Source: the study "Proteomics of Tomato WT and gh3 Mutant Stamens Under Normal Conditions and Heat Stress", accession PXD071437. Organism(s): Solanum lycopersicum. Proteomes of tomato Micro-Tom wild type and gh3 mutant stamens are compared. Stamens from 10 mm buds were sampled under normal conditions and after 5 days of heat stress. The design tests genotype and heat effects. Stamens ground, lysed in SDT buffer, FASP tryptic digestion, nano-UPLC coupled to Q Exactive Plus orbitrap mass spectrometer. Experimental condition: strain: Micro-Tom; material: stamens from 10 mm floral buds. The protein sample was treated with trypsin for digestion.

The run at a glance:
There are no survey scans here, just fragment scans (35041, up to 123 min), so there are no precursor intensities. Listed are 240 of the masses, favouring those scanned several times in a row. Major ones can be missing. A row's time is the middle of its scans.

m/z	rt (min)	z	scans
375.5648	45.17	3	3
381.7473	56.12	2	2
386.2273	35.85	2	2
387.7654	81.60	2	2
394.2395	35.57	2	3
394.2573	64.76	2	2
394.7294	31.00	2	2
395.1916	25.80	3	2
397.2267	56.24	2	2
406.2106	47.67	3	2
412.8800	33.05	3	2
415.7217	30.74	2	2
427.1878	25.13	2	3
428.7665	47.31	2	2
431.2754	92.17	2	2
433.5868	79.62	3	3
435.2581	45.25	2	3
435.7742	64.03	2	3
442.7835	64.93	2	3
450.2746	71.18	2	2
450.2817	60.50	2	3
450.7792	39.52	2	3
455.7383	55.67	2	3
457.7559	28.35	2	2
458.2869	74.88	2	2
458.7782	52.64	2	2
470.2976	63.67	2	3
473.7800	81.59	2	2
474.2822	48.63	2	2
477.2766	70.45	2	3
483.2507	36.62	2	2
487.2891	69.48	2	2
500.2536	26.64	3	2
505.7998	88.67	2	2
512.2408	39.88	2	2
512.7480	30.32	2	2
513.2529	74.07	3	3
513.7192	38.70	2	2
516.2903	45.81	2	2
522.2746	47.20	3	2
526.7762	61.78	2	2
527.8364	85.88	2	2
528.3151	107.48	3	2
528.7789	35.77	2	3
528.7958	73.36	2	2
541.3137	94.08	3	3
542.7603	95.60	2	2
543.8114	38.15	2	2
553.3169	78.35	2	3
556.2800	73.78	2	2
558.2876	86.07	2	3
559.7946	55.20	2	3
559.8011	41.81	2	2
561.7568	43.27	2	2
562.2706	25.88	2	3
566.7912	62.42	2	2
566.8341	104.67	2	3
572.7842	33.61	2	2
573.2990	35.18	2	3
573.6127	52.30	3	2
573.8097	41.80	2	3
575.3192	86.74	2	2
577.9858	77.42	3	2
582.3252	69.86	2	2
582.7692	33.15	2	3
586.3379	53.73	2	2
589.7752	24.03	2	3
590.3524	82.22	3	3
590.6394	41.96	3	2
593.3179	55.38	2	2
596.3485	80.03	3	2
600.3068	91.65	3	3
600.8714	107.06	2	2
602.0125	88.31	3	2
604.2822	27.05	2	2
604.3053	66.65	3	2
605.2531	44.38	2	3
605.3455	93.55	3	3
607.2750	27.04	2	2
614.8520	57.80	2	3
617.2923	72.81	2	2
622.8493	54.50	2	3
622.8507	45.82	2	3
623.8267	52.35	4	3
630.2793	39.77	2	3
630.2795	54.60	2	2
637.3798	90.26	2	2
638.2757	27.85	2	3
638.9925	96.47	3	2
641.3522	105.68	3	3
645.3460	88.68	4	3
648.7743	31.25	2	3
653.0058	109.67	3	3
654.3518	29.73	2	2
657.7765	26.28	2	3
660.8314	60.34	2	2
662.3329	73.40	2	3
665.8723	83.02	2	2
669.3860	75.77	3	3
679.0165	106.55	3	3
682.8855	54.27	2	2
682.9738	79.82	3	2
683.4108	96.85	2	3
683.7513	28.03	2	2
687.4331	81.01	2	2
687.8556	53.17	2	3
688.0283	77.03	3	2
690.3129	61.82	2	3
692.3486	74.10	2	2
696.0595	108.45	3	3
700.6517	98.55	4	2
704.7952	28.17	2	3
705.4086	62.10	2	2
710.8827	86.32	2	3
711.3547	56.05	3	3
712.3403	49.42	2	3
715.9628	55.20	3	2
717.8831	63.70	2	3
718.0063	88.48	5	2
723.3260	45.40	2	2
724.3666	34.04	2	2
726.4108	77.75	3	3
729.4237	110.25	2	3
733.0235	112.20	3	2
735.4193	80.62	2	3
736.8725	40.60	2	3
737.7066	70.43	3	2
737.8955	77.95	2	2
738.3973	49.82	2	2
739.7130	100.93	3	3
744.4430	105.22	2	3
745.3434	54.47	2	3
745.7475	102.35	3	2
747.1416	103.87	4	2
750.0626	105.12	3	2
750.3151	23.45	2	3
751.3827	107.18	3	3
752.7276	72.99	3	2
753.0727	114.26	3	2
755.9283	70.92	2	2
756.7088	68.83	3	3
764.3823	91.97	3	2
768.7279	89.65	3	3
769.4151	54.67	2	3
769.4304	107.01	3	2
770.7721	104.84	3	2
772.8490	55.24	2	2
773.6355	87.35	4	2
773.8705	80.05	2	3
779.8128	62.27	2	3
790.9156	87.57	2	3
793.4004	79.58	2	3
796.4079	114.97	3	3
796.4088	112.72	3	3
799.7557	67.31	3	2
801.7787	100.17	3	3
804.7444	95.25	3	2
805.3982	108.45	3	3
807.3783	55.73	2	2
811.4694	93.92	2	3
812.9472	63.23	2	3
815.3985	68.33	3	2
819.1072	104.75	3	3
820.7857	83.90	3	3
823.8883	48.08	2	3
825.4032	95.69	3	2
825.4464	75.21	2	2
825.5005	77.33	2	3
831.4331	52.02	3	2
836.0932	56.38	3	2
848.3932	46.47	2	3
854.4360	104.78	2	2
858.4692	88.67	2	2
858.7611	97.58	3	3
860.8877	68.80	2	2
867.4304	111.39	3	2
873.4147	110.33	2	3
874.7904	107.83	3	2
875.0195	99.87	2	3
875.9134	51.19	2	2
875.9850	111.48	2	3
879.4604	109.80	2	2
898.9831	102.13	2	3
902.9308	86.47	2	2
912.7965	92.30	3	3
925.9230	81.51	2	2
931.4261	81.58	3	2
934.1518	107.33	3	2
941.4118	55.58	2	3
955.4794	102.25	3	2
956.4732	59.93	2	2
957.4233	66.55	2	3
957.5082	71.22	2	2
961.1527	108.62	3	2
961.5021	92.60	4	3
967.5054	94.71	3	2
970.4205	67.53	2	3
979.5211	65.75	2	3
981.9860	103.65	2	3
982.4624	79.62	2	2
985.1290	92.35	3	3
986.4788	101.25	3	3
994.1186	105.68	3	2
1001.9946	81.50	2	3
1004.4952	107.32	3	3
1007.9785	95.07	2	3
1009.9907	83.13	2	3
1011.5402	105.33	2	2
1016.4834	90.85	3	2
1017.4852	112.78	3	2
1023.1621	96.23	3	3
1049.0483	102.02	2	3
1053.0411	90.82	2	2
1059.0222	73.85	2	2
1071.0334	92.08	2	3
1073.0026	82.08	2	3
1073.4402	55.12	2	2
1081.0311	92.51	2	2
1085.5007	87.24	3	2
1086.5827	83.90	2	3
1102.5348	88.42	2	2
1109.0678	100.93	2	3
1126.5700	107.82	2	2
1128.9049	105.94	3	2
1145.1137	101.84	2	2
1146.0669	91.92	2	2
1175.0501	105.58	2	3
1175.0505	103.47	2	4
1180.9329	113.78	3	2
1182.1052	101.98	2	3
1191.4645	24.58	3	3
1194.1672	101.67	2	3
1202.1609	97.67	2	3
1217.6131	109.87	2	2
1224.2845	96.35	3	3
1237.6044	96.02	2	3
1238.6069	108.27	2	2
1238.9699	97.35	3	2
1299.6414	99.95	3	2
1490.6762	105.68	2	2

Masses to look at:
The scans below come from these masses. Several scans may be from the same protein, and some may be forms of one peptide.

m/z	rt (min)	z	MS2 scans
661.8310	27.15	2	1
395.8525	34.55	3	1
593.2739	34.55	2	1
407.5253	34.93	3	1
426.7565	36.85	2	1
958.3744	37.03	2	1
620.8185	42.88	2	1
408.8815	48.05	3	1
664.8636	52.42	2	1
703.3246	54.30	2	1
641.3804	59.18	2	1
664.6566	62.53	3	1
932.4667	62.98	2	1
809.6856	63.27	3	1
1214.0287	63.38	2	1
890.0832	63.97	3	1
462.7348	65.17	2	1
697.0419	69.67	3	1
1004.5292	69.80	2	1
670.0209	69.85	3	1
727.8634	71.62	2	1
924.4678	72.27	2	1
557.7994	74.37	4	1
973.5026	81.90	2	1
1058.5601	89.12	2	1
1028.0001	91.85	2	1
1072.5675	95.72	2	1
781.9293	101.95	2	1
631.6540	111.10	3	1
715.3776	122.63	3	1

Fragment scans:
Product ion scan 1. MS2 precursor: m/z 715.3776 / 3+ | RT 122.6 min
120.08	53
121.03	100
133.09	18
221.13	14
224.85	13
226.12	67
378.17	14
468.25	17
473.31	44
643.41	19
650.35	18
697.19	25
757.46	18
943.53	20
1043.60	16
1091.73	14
Peptide candidates:
1. GTPQIEVTFEVDANGILNVK: 60%
2. other: 40%
Protein: Luminal-binding protein (P49118), if the peptide is right
Annotation: 473.31 [y4], 643.41 [y6], 757.46 [y7], 943.53 [y9], 468.25 [int. PQIE], 120.08 [imm. F]

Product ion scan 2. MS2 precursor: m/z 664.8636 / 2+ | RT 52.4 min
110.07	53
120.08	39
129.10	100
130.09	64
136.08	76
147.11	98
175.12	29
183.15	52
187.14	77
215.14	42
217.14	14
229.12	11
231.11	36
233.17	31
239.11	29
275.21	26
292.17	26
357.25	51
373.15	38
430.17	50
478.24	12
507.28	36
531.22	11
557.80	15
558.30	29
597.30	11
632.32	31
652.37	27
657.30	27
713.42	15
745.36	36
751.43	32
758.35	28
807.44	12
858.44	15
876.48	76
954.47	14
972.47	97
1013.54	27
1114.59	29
Peptide candidates:
1. TLTHYELNPIK: 99%
Protein: Purple acid phosphatase (A0A3Q7ETE4)
Annotation: 147.11 [y1], 357.25 [y3], 713.42 [y6], 876.48 [y7], 1013.54 [y8], 507.28 [y8++], 1114.59 [y9], 557.80 [y9++], 215.14 [b2], 745.36 [b6], 858.44 [b7], 972.47 [b8], 129.10 [y1-H2O], 130.09 [y1-NH3], 954.47 [b8-H2O], 187.14 [a2], 239.11 [int. TH], 430.17 [int. HYE], 531.22 [int. THYE], 110.07 [imm. H], 136.08 [imm. Y]

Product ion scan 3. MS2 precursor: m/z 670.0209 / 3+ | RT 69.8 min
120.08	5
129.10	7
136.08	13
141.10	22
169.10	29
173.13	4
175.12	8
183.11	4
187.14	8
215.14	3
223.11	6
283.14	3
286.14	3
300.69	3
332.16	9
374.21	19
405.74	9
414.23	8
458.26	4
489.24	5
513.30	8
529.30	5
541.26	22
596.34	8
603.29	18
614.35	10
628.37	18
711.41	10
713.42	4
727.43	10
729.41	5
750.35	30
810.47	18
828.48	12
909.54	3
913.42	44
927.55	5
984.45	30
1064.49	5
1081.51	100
Peptide candidates:
1. TIKDAVVTVPAYFNDAQR: 99%
Protein: Luminal-binding protein (P49118)
Annotation: 175.12 [y1], 374.21 [y3], 489.24 [y4], 603.29 [y5], 750.35 [y6], 913.42 [y7], 984.45 [y8], 1081.51 [y9], 541.26 [y9++], 215.14 [b2], 458.26 [b4], 529.30 [b5], 628.37 [b6], 727.43 [b7], 828.48 [b8], 927.55 [b9], 1064.49 [y9-NH3], 810.47 [b8-H2O], 405.74 [b8-H2O++], 909.54 [b9-H2O], 187.14 [a2], 141.10 [int. PA-CO], 169.10 [int. PA], 286.14 [int. DAV], 332.16 [int. PAY], 414.23 [int. KDAV], 120.08 [imm. F], 136.08 [imm. Y]

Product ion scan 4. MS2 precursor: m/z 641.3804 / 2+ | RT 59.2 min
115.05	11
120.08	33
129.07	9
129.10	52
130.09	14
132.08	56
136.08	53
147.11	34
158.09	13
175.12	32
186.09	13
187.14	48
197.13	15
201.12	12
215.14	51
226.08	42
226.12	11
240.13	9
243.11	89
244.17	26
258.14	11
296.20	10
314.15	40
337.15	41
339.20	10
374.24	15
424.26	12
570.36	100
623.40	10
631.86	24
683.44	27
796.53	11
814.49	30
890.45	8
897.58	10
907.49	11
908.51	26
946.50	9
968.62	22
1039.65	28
Peptide candidates:
1. NQAATILPVVQK: 99%
Protein: a variant or close relative of CNNM transmembrane domain-containing protein (LOC101255304, A0A3Q7GWS6)
Annotation: 147.11 [y1], 374.24 [y3], 570.36 [y5], 683.44 [y6], 796.53 [y7], 897.58 [y8], 968.62 [y9], 1039.65 [y10], 243.11 [b2], 314.15 [b3], 908.51 [b9], 129.10 [y1-H2O], 130.09 [y1-NH3], 258.14 [y2-NH3], 226.08 [b2-NH3], 187.14 [int. TI-CO], 197.13 [int. PV], 215.14 [int. TI], 424.26 [int. PVVQ]

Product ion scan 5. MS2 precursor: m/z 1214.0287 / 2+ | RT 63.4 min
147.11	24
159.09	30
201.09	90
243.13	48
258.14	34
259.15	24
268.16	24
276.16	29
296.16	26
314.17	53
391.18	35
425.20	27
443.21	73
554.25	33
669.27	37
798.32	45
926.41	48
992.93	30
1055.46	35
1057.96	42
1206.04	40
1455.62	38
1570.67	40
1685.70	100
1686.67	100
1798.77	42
Peptide candidates:
1. EALEWLDDNQSAEKEDYDEK: 99%
Protein: Luminal-binding protein (P49118)
Annotation: 147.11 [y1], 276.16 [y2], 391.18 [y3], 554.25 [y4], 669.27 [y5], 798.32 [y6], 926.41 [y7], 1055.46 [y8], 1455.62 [y12], 1570.67 [y13], 1685.70 [y14], 1798.77 [y15], 992.93 [y16++], 201.09 [b2], 314.17 [b3], 443.21 [b4], 258.14 [y2-H2O], 296.16 [b3-H2O], 425.20 [b4-H2O], 243.13 [int. LE], 159.09 [imm. W]

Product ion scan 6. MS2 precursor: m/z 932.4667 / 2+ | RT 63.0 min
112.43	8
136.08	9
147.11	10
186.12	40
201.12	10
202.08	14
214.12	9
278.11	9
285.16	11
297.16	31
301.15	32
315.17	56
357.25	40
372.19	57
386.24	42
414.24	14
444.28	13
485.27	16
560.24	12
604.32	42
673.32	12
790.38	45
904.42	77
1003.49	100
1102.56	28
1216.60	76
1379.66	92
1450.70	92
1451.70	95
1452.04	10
Peptide candidates:
1. ISNVAYNVVNGEC[Carbamidomethyl]SPIK: 99%
Protein: Purple acid phosphatase (A0A3Q7ETE4)
Annotation: 147.11 [y1], 357.25 [y3], 444.28 [y4], 604.32 [y5], 790.38 [y7], 904.42 [y8], 1003.49 [y9], 1102.56 [y10], 1216.60 [y11], 1379.66 [y12], 1450.70 [y13], 201.12 [b2], 315.17 [b3], 414.24 [b4], 485.27 [b5], 297.16 [b3-H2O], 386.24 [a4], 186.12 [int. NV-CO], 202.08 [int. SN], 214.12 [int. NV], 278.11 [int. YN], 285.16 [int. NVA], 301.15 [int. SNV], 372.19 [int. SNVA], 136.08 [imm. Y], 1451.70 [y13 M+1]

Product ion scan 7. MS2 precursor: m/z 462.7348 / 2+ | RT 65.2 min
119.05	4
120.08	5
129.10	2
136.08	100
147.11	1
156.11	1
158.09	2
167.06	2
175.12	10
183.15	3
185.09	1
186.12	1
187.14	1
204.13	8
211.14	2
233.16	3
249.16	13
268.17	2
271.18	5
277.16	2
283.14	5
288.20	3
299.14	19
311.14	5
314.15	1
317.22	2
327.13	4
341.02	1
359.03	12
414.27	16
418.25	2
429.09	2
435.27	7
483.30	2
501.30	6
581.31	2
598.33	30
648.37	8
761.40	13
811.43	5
Peptide candidates:
1. EM[Oxidation]VNFLR: 80%
2. other: 20%
Protein: SecA Wing/Scaffold domain-containing protein (A0A3Q7INK7), if the peptide is right
Annotation: 175.12 [y1], 288.20 [y2], 435.27 [y3], 648.37 [y5], 158.09 [y1-NH3], 271.18 [y2-NH3], 418.25 [y3-NH3], 120.08 [imm. F]

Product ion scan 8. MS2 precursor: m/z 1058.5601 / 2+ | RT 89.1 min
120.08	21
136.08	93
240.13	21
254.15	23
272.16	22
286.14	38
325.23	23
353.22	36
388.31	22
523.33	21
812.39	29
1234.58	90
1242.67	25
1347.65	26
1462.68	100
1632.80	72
Peptide candidates:
1. LGTVIGIDLGTTYSC[Carbamidomethyl]VGVYK: 90%
Protein: Luminal-binding protein (P49118)
Annotation: 812.39 [y7], 1234.58 [y11], 1347.65 [y12], 1462.68 [y13], 1632.80 [y15], 272.16 [b3], 254.15 [b3-H2O], 353.22 [b4-H2O], 523.33 [b6-H2O], 286.14 [int. GID], 136.08 [imm. Y]

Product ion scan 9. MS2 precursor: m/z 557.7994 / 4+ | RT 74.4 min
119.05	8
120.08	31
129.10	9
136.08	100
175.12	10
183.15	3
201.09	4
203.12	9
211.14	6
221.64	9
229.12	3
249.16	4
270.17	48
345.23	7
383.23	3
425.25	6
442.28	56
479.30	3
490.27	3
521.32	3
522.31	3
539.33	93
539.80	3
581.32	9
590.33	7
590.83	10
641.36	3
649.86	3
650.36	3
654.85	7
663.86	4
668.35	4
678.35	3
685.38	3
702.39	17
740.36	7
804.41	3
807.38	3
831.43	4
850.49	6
Peptide candidates: none found

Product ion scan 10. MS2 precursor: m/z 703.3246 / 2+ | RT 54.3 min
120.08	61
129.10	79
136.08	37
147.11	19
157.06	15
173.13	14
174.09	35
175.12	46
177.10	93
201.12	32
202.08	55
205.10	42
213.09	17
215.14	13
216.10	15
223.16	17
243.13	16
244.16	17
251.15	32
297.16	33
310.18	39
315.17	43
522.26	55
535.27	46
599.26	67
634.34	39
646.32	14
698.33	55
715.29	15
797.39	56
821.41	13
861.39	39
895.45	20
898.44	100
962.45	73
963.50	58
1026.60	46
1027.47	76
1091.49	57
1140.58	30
Peptide candidates:
1. NSLETYVYNM[Oxidation]R: 99%
Protein: a variant or close relative of Luminal-binding protein (P49118)
Annotation: 175.12 [y1], 599.26 [y4], 698.33 [y5], 861.39 [y6], 962.45 [y7], 1091.49 [y8], 202.08 [b2], 315.17 [b3], 535.27 [y4-CH4SO], 634.34 [y5-CH4SO], 797.39 [y6-CH4SO], 898.44 [y7-CH4SO], 297.16 [b3-H2O], 174.09 [a2], 136.08 [imm. Y]

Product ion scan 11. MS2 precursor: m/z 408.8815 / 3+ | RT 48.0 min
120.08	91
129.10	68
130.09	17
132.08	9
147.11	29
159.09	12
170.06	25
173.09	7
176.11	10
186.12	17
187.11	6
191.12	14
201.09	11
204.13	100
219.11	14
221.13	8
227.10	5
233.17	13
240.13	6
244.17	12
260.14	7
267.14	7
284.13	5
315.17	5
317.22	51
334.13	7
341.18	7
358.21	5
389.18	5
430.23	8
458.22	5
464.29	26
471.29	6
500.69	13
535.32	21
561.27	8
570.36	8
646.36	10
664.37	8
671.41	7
Peptide candidates:
1. MKETAEAFLGK: 99%
Protein: Luminal-binding protein (P49118)
Annotation: 147.11 [y1], 204.13 [y2], 317.22 [y3], 464.29 [y4], 535.32 [y5], 664.37 [y6], 260.14 [b2], 389.18 [b3], 561.27 [b5], 129.10 [y1-H2O], 130.09 [y1-NH3], 186.12 [y2-H2O], 187.11 [y2-NH3], 646.36 [y6-H2O], 173.09 [int. TA], 191.12 [int. AF-CO], 201.09 [int. AE], 219.11 [int. AF], 430.23 [int. KETA], 120.08 [imm. F]
Probable co-eluting peptide: FTVLNPK/2 at m/z 409.74, with 244.17 [y2], 358.21 [y3], 471.29 [y4], 570.36 [y5], 671.41 [y6]

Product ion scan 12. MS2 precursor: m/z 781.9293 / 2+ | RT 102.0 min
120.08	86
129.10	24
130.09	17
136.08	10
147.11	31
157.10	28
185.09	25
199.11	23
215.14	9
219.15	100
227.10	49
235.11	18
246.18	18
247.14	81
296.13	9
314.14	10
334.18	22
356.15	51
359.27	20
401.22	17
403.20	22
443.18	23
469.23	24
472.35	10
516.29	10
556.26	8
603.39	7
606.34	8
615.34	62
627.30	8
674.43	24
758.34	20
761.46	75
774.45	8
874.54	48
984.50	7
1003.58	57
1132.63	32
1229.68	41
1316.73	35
Peptide candidates:
1. VFSPEEISAMILVK: 99%
Protein: a variant or close relative of Luminal-binding protein (P49118)
Annotation: 147.11 [y1], 246.18 [y2], 359.27 [y3], 472.35 [y4], 603.39 [y5], 674.43 [y6], 761.46 [y7], 874.54 [y8], 1003.58 [y9], 1132.63 [y10], 1229.68 [y11], 615.34 [y11++], 247.14 [b2], 334.18 [b3], 129.10 [y1-H2O], 130.09 [y1-NH3], 606.34 [y11-H2O++], 219.15 [a2], 157.10 [int. SP-CO], 185.09 [int. SP], 199.11 [int. PE-CO], 227.10 [int. PE], 235.11 [int. FS], 296.13 [int. SPE-H2O], 314.14 [int. SPE], 356.15 [int. PEE], 403.20 [int. ISAM], 443.18 [int. SPEE], 469.23 [int. PEEI], 556.26 [int. PEEIS], 627.30 [int. PEEISA], 120.08 [imm. F]

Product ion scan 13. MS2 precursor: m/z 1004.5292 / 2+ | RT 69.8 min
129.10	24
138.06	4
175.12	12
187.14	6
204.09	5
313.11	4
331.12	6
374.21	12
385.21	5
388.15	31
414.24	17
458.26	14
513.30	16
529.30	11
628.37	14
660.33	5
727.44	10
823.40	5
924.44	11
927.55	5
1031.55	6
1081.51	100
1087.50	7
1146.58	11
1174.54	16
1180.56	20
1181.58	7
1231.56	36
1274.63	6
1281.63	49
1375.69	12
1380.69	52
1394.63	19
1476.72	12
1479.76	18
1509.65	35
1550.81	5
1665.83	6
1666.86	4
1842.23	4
Same neutral mass as scan 3, in a different charge state and at about the same time. Shared peaks include scan 3's b4, b5, b6, b7, b9, y1, y3 and y9.
Peptide candidates:
1. TIKDAVVTVPAYFNDAQR: 99%
Protein: Luminal-binding protein (P49118)
Annotation: 175.12 [y1], 374.21 [y3], 1081.51 [y9], 1281.63 [y11], 1380.69 [y12], 1479.76 [y13], 1550.81 [y14], 1665.83 [y15], 458.26 [b4], 529.30 [b5], 628.37 [b6], 727.44 [b7], 927.55 [b9], 187.14 [a2], 385.21 [int. DAVV], 414.24 [int. KDAV]

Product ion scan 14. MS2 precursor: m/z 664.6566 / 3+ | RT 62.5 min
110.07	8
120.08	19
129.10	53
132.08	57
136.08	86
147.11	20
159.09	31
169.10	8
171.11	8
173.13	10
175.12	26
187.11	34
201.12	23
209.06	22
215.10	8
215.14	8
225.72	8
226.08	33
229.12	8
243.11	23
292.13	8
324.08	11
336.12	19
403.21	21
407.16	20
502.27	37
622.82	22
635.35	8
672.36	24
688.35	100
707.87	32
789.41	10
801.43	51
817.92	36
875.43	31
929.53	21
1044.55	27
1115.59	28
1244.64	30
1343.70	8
Peptide candidates:
1. NQDGYAVEADKIWVNNR: 99%
Protein: Purple acid phosphatase (A0A3Q7ETE4)
Annotation: 175.12 [y1], 403.21 [y3], 502.27 [y4], 688.35 [y5], 801.43 [y6], 929.53 [y7], 1044.55 [y8], 1115.59 [y9], 1244.64 [y10], 622.82 [y10++], 1343.70 [y11], 672.36 [y11++], 707.87 [y12++], 789.41 [y13++], 817.92 [y14++], 875.43 [y15++], 243.11 [b2], 226.08 [b2-NH3], 171.11 [int. AV], 201.12 [int. VE-CO], 229.12 [int. VE], 292.13 [int. GYA], 336.12 [int. DGY], 407.16 [int. DGYA], 136.08 [imm. Y], 159.09 [imm. W]

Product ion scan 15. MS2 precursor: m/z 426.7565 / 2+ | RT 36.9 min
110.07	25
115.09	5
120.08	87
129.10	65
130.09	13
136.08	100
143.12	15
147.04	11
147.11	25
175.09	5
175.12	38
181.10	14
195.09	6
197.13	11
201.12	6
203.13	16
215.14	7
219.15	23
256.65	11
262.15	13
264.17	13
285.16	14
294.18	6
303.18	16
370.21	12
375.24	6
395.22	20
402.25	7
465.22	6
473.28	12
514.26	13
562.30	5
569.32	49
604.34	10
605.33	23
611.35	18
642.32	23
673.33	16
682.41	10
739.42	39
Peptide candidates:
1. IGIGHISR: 99%
Protein: Purple acid phosphatase (A0A3Q7ETE4)
Annotation: 175.12 [y1], 262.15 [y2], 375.24 [y3], 256.65 [y4++], 569.32 [y5], 285.16 [y5++], 682.41 [y6], 739.42 [y7], 370.21 [y7++], 143.12 [a2], 110.07 [imm. H]
Probable co-eluting peptide: RLEDAGYAVGAR/3 at m/z 426.56, with 303.18 [y3], 402.25 [y4], 473.28 [y5], 514.26 [b4], 642.32 [b6]

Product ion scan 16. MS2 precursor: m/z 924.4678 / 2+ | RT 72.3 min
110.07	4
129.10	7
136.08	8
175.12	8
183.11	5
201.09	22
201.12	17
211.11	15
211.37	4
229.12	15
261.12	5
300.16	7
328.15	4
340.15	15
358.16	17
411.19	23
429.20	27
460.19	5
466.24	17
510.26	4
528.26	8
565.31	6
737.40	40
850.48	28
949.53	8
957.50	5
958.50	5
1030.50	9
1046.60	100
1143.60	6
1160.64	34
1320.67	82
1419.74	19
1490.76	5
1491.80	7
Peptide candidates:
1. EVEAVC[Carbamidomethyl]NPVITAVYQR: 99%
Protein: a variant or close relative of Luminal-binding protein (P49118)
Annotation: 175.12 [y1], 466.24 [y3], 565.31 [y4], 737.40 [y6], 850.48 [y7], 949.53 [y8], 1046.60 [y9], 1160.64 [y10], 1320.67 [y11], 1419.74 [y12], 1490.76 [y13], 229.12 [b2], 358.16 [b3], 429.20 [b4], 528.26 [b5], 1143.60 [y10-NH3], 211.11 [b2-H2O], 340.15 [b3-H2O], 411.19 [b4-H2O], 510.26 [b5-H2O], 201.12 [a2], 201.09 [int. EA], 300.16 [int. VEA], 136.08 [imm. Y]

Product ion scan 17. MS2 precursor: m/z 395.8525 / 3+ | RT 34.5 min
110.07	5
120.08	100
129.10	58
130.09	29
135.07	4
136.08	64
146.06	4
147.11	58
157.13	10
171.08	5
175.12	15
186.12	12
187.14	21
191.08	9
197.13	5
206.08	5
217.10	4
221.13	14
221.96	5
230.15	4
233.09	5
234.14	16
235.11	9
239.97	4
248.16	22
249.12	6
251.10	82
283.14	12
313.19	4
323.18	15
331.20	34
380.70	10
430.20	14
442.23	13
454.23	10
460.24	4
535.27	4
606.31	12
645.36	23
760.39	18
Peptide candidates:
1. DYFDGKEPSK: 99%
Protein: Luminal-binding protein (P49118)
Annotation: 147.11 [y1], 234.14 [y2], 331.20 [y3], 460.24 [y4], 645.36 [y6], 323.18 [y6++], 760.39 [y7], 380.70 [y7++], 454.23 [y8++], 129.10 [y1-H2O], 130.09 [y1-NH3], 313.19 [y3-H2O], 442.23 [y4-H2O], 251.10 [a2], 186.12 [int. GK], 430.20 [int. DGKE], 120.08 [imm. F], 136.08 [imm. Y]

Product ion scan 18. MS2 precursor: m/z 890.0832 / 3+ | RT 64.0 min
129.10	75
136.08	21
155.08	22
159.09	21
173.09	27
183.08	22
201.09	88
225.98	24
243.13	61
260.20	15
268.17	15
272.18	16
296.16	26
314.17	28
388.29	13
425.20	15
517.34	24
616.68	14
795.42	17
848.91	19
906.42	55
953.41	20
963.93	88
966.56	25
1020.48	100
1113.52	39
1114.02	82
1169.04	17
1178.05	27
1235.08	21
Against scan 5, this peptide measures about 241.18 Da heavier. Recurring here: that scan's b2 and b3. Shifted by that mass, divided by the ion's charge: scan 5's y1 to 388.29 (y3 here), y2 to 517.34 (y4 here), y4 to 795.42 (y6 here), y16++ to 1113.52 (y18++ here).
Peptide candidates:
1. EALEWLDDNQSAEKEDYDEKLK: 99%
Protein: Luminal-binding protein (P49118)
Annotation: 260.20 [y2], 388.29 [y3], 517.34 [y4], 795.42 [y6], 848.91 [y14++], 906.42 [y15++], 963.93 [y16++], 1020.48 [y17++], 1113.52 [y18++], 1178.05 [y19++], 201.09 [b2], 314.17 [b3], 129.10 [y1-H2O], 1169.04 [y19-H2O++], 183.08 [b2-H2O], 296.16 [b3-H2O], 425.20 [b4-H2O], 173.09 [a2], 243.13 [int. LE], 136.08 [imm. Y], 159.09 [imm. W], 1114.02 [y18++ M+1]

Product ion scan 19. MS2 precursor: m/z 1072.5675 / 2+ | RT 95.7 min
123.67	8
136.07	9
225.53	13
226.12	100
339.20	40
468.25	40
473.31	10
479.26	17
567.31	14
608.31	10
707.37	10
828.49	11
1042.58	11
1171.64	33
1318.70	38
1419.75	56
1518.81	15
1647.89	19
Peptide candidates:
1. GTPQIEVTFEVDANGILNVK: 90%
Protein: Luminal-binding protein (P49118)
Annotation: 473.31 [y4], 828.49 [y8], 1042.58 [y10], 1171.64 [y11], 1318.70 [y12], 1419.75 [y13], 1518.81 [y14], 479.26 [b5-H2O], 608.31 [b6-H2O], 707.37 [b7-H2O], 226.12 [int. PQ], 339.20 [int. PQI], 468.25 [int. PQIE], 567.31 [int. PQIEV]

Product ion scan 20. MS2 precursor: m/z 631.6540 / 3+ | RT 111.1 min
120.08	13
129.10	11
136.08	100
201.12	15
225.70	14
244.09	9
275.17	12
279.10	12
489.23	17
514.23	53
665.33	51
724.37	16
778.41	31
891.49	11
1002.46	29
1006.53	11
Peptide candidates:
1. VPADMPLYDILNEFQK: 90%
Protein: CNNM transmembrane domain-containing protein (LOC101255304, A0A3Q7GWS6)
Annotation: 275.17 [y2], 665.33 [y5], 778.41 [y6], 891.49 [y7], 1006.53 [y8], 514.23 [b5], 724.37 [b7], 1002.46 [b9], 129.10 [y1-H2O], 244.09 [int. NE], 279.10 [int. YD], 489.23 [int. PLYD], 120.08 [imm. F], 136.08 [imm. Y]

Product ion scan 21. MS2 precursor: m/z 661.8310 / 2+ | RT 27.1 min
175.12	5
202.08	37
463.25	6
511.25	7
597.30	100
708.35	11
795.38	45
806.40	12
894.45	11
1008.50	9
Peptide candidates:
1. SNLNVSSSASQTK: 99%
Protein: SecA Wing/Scaffold domain-containing protein (A0A3Q7INK7)
Annotation: 463.25 [y4], 708.35 [y7], 795.38 [y8], 894.45 [y9], 1008.50 [y10], 202.08 [b2], 511.25 [b5-NH3], 597.30 [b6-H2O]

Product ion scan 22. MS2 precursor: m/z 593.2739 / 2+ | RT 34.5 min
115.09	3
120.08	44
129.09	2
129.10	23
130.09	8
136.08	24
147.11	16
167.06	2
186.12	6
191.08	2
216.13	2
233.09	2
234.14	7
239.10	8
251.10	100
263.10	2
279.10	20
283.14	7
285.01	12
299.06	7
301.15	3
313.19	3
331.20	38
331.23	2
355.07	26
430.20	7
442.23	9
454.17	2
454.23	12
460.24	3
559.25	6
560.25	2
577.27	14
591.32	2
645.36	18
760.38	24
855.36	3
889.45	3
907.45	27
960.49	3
The same neutral mass as scan 17, in a different charge state and at about the same time. The peaks in common include scan 17's y1, y2, y3, y4, y6, y7 and y8++.
Peptide candidates:
1. DYFDGKEPSK: 99%
Protein: Luminal-binding protein (P49118)
Annotation: 147.11 [y1], 234.14 [y2], 331.20 [y3], 460.24 [y4], 645.36 [y6], 760.38 [y7], 907.45 [y8], 454.23 [y8++], 279.10 [b2], 855.36 [b7], 129.10 [y1-H2O], 130.09 [y1-NH3], 216.13 [y2-H2O], 313.19 [y3-H2O], 442.23 [y4-H2O], 889.45 [y8-H2O], 251.10 [a2], 186.12 [int. GK], 263.10 [int. FD], 301.15 [int. DGK], 120.08 [imm. F], 136.08 [imm. Y]

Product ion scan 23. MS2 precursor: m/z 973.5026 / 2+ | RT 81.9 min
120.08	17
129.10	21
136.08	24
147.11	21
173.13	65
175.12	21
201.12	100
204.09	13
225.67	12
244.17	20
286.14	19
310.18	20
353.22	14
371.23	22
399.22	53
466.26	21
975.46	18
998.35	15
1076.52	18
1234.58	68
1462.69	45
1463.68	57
Peptide candidates:
1. TVIGIDLGTTYSC[Carbamidomethyl]VGVYK: 99%
Protein: Luminal-binding protein (P49118)
Annotation: 147.11 [y1], 310.18 [y2], 466.26 [y4], 975.46 [y8], 1076.52 [y9], 1234.58 [y11], 1462.69 [y13], 201.12 [b2], 371.23 [b4], 129.10 [y1-H2O], 353.22 [b4-H2O], 173.13 [a2], 286.14 [int. GID], 399.22 [int. IGID], 136.08 [imm. Y], 1463.68 [y13 M+1]

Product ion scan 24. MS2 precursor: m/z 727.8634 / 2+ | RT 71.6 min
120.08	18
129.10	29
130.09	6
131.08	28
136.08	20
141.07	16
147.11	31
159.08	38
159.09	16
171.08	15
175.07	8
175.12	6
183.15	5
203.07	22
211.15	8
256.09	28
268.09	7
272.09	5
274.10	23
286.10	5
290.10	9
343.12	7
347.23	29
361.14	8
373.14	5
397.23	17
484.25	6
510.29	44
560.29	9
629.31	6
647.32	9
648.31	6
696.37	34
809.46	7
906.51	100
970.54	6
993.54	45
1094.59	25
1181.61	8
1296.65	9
Peptide candidates:
1. ASDSTSPLWYSIK: 99%
Protein: Purple acid phosphatase (A0A3Q7ETE4)
Annotation: 147.11 [y1], 347.23 [y3], 510.29 [y4], 696.37 [y5], 809.46 [y6], 906.51 [y7], 993.54 [y8], 1094.59 [y9], 1181.61 [y10], 1296.65 [y11], 159.08 [b2], 274.10 [b3], 361.14 [b4], 129.10 [y1-H2O], 130.09 [y1-NH3], 141.07 [b2-H2O], 256.09 [b3-H2O], 343.12 [b4-H2O], 131.08 [a2], 175.07 [int. SD-CO], 183.15 [int. PL-CO], 203.07 [int. SD], 211.15 [int. PL], 272.09 [int. SDS-H2O], 290.10 [int. SDS], 397.23 [int. PLW], 560.29 [int. PLWY], 647.32 [int. PLWYS], 136.08 [imm. Y], 159.09 [imm. W]

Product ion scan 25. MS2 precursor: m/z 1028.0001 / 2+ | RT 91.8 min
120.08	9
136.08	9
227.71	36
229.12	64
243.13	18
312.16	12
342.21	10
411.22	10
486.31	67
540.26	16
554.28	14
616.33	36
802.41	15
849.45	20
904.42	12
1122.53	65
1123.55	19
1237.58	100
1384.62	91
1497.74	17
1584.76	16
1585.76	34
Peptide candidates:
1. VEIESLFDGTDFSEPLTR: 99%
Protein: Luminal-binding protein (P49118)
Annotation: 486.31 [y4], 849.45 [y7], 1122.53 [y10], 1237.58 [y11], 1384.62 [y12], 1497.74 [y13], 1584.76 [y14], 229.12 [b2], 342.21 [b3], 540.26 [b5-H2O], 243.13 [int. EI], 120.08 [imm. F]

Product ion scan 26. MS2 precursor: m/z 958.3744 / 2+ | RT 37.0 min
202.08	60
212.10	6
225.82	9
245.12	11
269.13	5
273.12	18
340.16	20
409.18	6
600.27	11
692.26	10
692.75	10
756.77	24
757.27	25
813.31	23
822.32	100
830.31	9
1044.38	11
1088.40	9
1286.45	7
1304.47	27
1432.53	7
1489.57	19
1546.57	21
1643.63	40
Peptide candidates:
1. SGGAPGGGASEEEDDSHDEL: 90%
Protein: Luminal-binding protein (P49118)
Annotation: 600.27 [y5], 830.31 [y7], 1088.40 [y9], 1304.47 [y11], 1432.53 [y13], 1489.57 [y14], 1546.57 [y15], 1643.63 [y16], 822.32 [y16++], 202.08 [b3], 273.12 [b4], 1286.45 [y11-H2O], 813.31 [y16-H2O++], 409.18 [b6-H2O], 245.12 [a4], 212.10 [int. PGG], 269.13 [int. PGGG], 340.16 [int. PGGGA]

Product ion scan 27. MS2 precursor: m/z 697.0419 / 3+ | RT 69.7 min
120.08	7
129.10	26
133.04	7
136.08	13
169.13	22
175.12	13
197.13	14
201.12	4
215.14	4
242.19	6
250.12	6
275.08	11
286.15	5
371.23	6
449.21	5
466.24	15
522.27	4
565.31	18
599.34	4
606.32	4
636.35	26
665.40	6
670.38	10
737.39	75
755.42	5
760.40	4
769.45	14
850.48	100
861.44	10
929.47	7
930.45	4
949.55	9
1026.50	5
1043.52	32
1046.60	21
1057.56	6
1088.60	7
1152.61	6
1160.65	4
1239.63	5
Against scan 16, this peptide measures about 241.18 Da heavier. Recurring here: scan 16's y1, y3, y4, y6, y7, y8, y9 and y10. Moved by the same mass: that scan's b3 to 599.34 (b5 here), b4 to 670.38 (b6 here), b5 to 769.45 (b7 here).
Peptide candidates:
1. LKEVEAVC[Carbamidomethyl]NPVITAVYQR: 98%
Protein: a variant or close relative of Luminal-binding protein (P49118)
Annotation: 175.12 [y1], 466.24 [y3], 565.31 [y4], 636.35 [y5], 737.39 [y6], 850.48 [y7], 949.55 [y8], 1046.60 [y9], 1160.65 [y10], 242.19 [b2], 371.23 [b3], 599.34 [b5], 670.38 [b6], 769.45 [b7], 929.47 [b8], 1043.52 [b9], 522.27 [b9++], 1239.63 [b11], 286.15 [y2-NH3], 449.21 [y3-NH3], 1026.50 [b9-NH3], 169.13 [int. PV-CO], 197.13 [int. PV], 215.14 [int. IT], 275.08 [int. C[Carbamidomethyl]N], 133.04 [imm. C(cam)], 136.08 [imm. Y]

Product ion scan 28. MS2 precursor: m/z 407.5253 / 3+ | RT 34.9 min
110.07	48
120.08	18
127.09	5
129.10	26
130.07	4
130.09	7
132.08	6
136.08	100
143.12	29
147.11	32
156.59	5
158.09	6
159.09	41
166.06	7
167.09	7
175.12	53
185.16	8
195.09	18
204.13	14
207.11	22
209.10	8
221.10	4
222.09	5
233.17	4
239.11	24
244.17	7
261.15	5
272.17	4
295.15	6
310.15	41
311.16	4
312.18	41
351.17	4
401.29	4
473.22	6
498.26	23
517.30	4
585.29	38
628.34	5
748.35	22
Peptide candidates:
1. THAYYSWHR: 99%
Protein: Purple acid phosphatase (A0A3Q7ETE4)
Annotation: 175.12 [y1], 312.18 [y2], 156.59 [y2++], 498.26 [y3], 585.29 [y4], 748.35 [y5], 239.11 [b2], 310.15 [b3], 473.22 [b4], 158.09 [y1-NH3], 295.15 [y2-NH3], 221.10 [b2-H2O], 209.10 [int. HA], 110.07 [imm. H], 136.08 [imm. Y], 159.09 [imm. W]

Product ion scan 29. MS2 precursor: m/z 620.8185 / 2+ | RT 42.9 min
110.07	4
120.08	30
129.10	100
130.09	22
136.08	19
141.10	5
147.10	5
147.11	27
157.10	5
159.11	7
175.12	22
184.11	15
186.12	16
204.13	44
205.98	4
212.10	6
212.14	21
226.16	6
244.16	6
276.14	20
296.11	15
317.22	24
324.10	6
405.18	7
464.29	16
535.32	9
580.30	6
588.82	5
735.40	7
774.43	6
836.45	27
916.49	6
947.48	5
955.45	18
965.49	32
Against scan 11, the neutral mass is about 16.00 Da heavier. The peaks in common include that scan's y1, y2, y3, y4 and y5. Moved by the same mass: scan 11's b2 to 276.14, b3 to 405.18.
Peptide candidates:
1. M[Oxidation]KETAEAFLGK: 99%
Protein: Luminal-binding protein (P49118)
Annotation: 147.11 [y1], 204.13 [y2], 317.22 [y3], 464.29 [y4], 535.32 [y5], 735.40 [y7], 836.45 [y8], 965.49 [y9], 276.14 [b2], 405.18 [b3], 129.10 [y1-H2O], 130.09 [y1-NH3], 186.12 [y2-H2O], 947.48 [y9-H2O], 212.14 [b2-CH4SO], 120.08 [imm. F]

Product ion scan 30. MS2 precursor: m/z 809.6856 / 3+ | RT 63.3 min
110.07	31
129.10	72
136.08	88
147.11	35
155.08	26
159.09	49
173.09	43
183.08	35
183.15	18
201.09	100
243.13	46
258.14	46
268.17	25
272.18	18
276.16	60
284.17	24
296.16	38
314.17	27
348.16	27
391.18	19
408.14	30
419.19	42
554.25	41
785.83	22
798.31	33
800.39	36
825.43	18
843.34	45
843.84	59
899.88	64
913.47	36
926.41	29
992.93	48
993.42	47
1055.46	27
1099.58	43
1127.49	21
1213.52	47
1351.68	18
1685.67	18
Same neutral mass as scan 5, at another charge and at about the same time. The peaks in common include that scan's y2, y3, y4, y6, y7, y8, y14 and y16++.
Peptide candidates:
1. EALEWLDDNQSAEKEDYDEK: 99%
Protein: Luminal-binding protein (P49118)
Annotation: 147.11 [y1], 276.16 [y2], 391.18 [y3], 554.25 [y4], 798.31 [y6], 926.41 [y7], 1055.46 [y8], 1213.52 [y10], 785.83 [y13++], 1685.67 [y14], 843.34 [y14++], 899.88 [y15++], 992.93 [y16++], 201.09 [b2], 314.17 [b3], 129.10 [y1-H2O], 258.14 [y2-H2O], 183.08 [b2-H2O], 296.16 [b3-H2O], 173.09 [a2], 243.13 [int. LE], 408.14 [int. EDY], 136.08 [imm. Y], 159.09 [imm. W], 843.84 [y14++ M+1]

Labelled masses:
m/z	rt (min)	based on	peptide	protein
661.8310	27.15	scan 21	SNLNVSSSASQTK	SecA Wing/Scaffold domain-containing protein (A0A3Q7INK7)
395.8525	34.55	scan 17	DYFDGKEPSK	Luminal-binding protein (P49118)
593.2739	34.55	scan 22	DYFDGKEPSK	Luminal-binding protein (P49118)
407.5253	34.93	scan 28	THAYYSWHR	Purple acid phosphatase (A0A3Q7ETE4)
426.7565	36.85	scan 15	IGIGHISR	Purple acid phosphatase (A0A3Q7ETE4)
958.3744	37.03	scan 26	SGGAPGGGASEEEDDSHDEL	Luminal-binding protein (P49118)
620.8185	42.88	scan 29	M[Oxidation]KETAEAFLGK	Luminal-binding protein (P49118)
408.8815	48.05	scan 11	MKETAEAFLGK	Luminal-binding protein (P49118)
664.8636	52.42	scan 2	TLTHYELNPIK	Purple acid phosphatase (A0A3Q7ETE4)
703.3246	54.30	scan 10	NSLETYVYNM[Oxidation]R	a variant or close relative of Luminal-binding protein (P49118)
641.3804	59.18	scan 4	NQAATILPVVQK	a variant or close relative of CNNM transmembrane domain-containing protein (A0A3Q7GWS6)
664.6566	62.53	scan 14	NQDGYAVEADKIWVNNR	Purple acid phosphatase (A0A3Q7ETE4)
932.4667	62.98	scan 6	ISNVAYNVVNGEC[Carbamidomethyl]SPIK	Purple acid phosphatase (A0A3Q7ETE4)
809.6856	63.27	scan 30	EALEWLDDNQSAEKEDYDEK	Luminal-binding protein (P49118)
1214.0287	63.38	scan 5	EALEWLDDNQSAEKEDYDEK	Luminal-binding protein (P49118)
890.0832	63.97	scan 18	EALEWLDDNQSAEKEDYDEKLK	Luminal-binding protein (P49118)
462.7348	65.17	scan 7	EM[Oxidation]VNFLR (uncertain)	SecA Wing/Scaffold domain-containing protein (A0A3Q7INK7), if the peptide is right
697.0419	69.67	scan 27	LKEVEAVC[Carbamidomethyl]NPVITAVYQR	a variant or close relative of Luminal-binding protein (P49118)
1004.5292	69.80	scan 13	TIKDAVVTVPAYFNDAQR	Luminal-binding protein (P49118)
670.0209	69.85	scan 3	TIKDAVVTVPAYFNDAQR	Luminal-binding protein (P49118)
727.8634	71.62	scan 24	ASDSTSPLWYSIK	Purple acid phosphatase (A0A3Q7ETE4)
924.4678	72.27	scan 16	EVEAVC[Carbamidomethyl]NPVITAVYQR	a variant or close relative of Luminal-binding protein (P49118)
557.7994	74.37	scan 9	unassigned	-
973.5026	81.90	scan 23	TVIGIDLGTTYSC[Carbamidomethyl]VGVYK	Luminal-binding protein (P49118)
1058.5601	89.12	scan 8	LGTVIGIDLGTTYSC[Carbamidomethyl]VGVYK	Luminal-binding protein (P49118)
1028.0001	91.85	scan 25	VEIESLFDGTDFSEPLTR	Luminal-binding protein (P49118)
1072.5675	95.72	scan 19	GTPQIEVTFEVDANGILNVK	Luminal-binding protein (P49118)
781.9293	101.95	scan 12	VFSPEEISAMILVK	a variant or close relative of Luminal-binding protein (P49118)
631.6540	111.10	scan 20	VPADMPLYDILNEFQK	CNNM transmembrane domain-containing protein (A0A3Q7GWS6)
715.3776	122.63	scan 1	GTPQIEVTFEVDANGILNVK (uncertain)	Luminal-binding protein (P49118), if the peptide is right

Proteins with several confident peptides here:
- Scans 2, 6, 14, 15, 24 and 28: 6 peptides of Purple acid phosphatase (A0A3Q7ETE4). These scans cover residues 139-146, 179-189, 263-275, 367-383 and 432-457 of its 891 residues.
- Scans 3, 5, 8, 10, 11, 12, 13, 16, 17, 18, 19, 22, 23, 25, 26, 27, 29 and 30: 14 peptides of Luminal-binding protein (P49118) or of its close relatives. Scan 1 may belong here too.
- Scans 4 and 20: 2 peptides of CNNM transmembrane domain-containing protein (LOC101255304, A0A3Q7GWS6) or of its close relatives.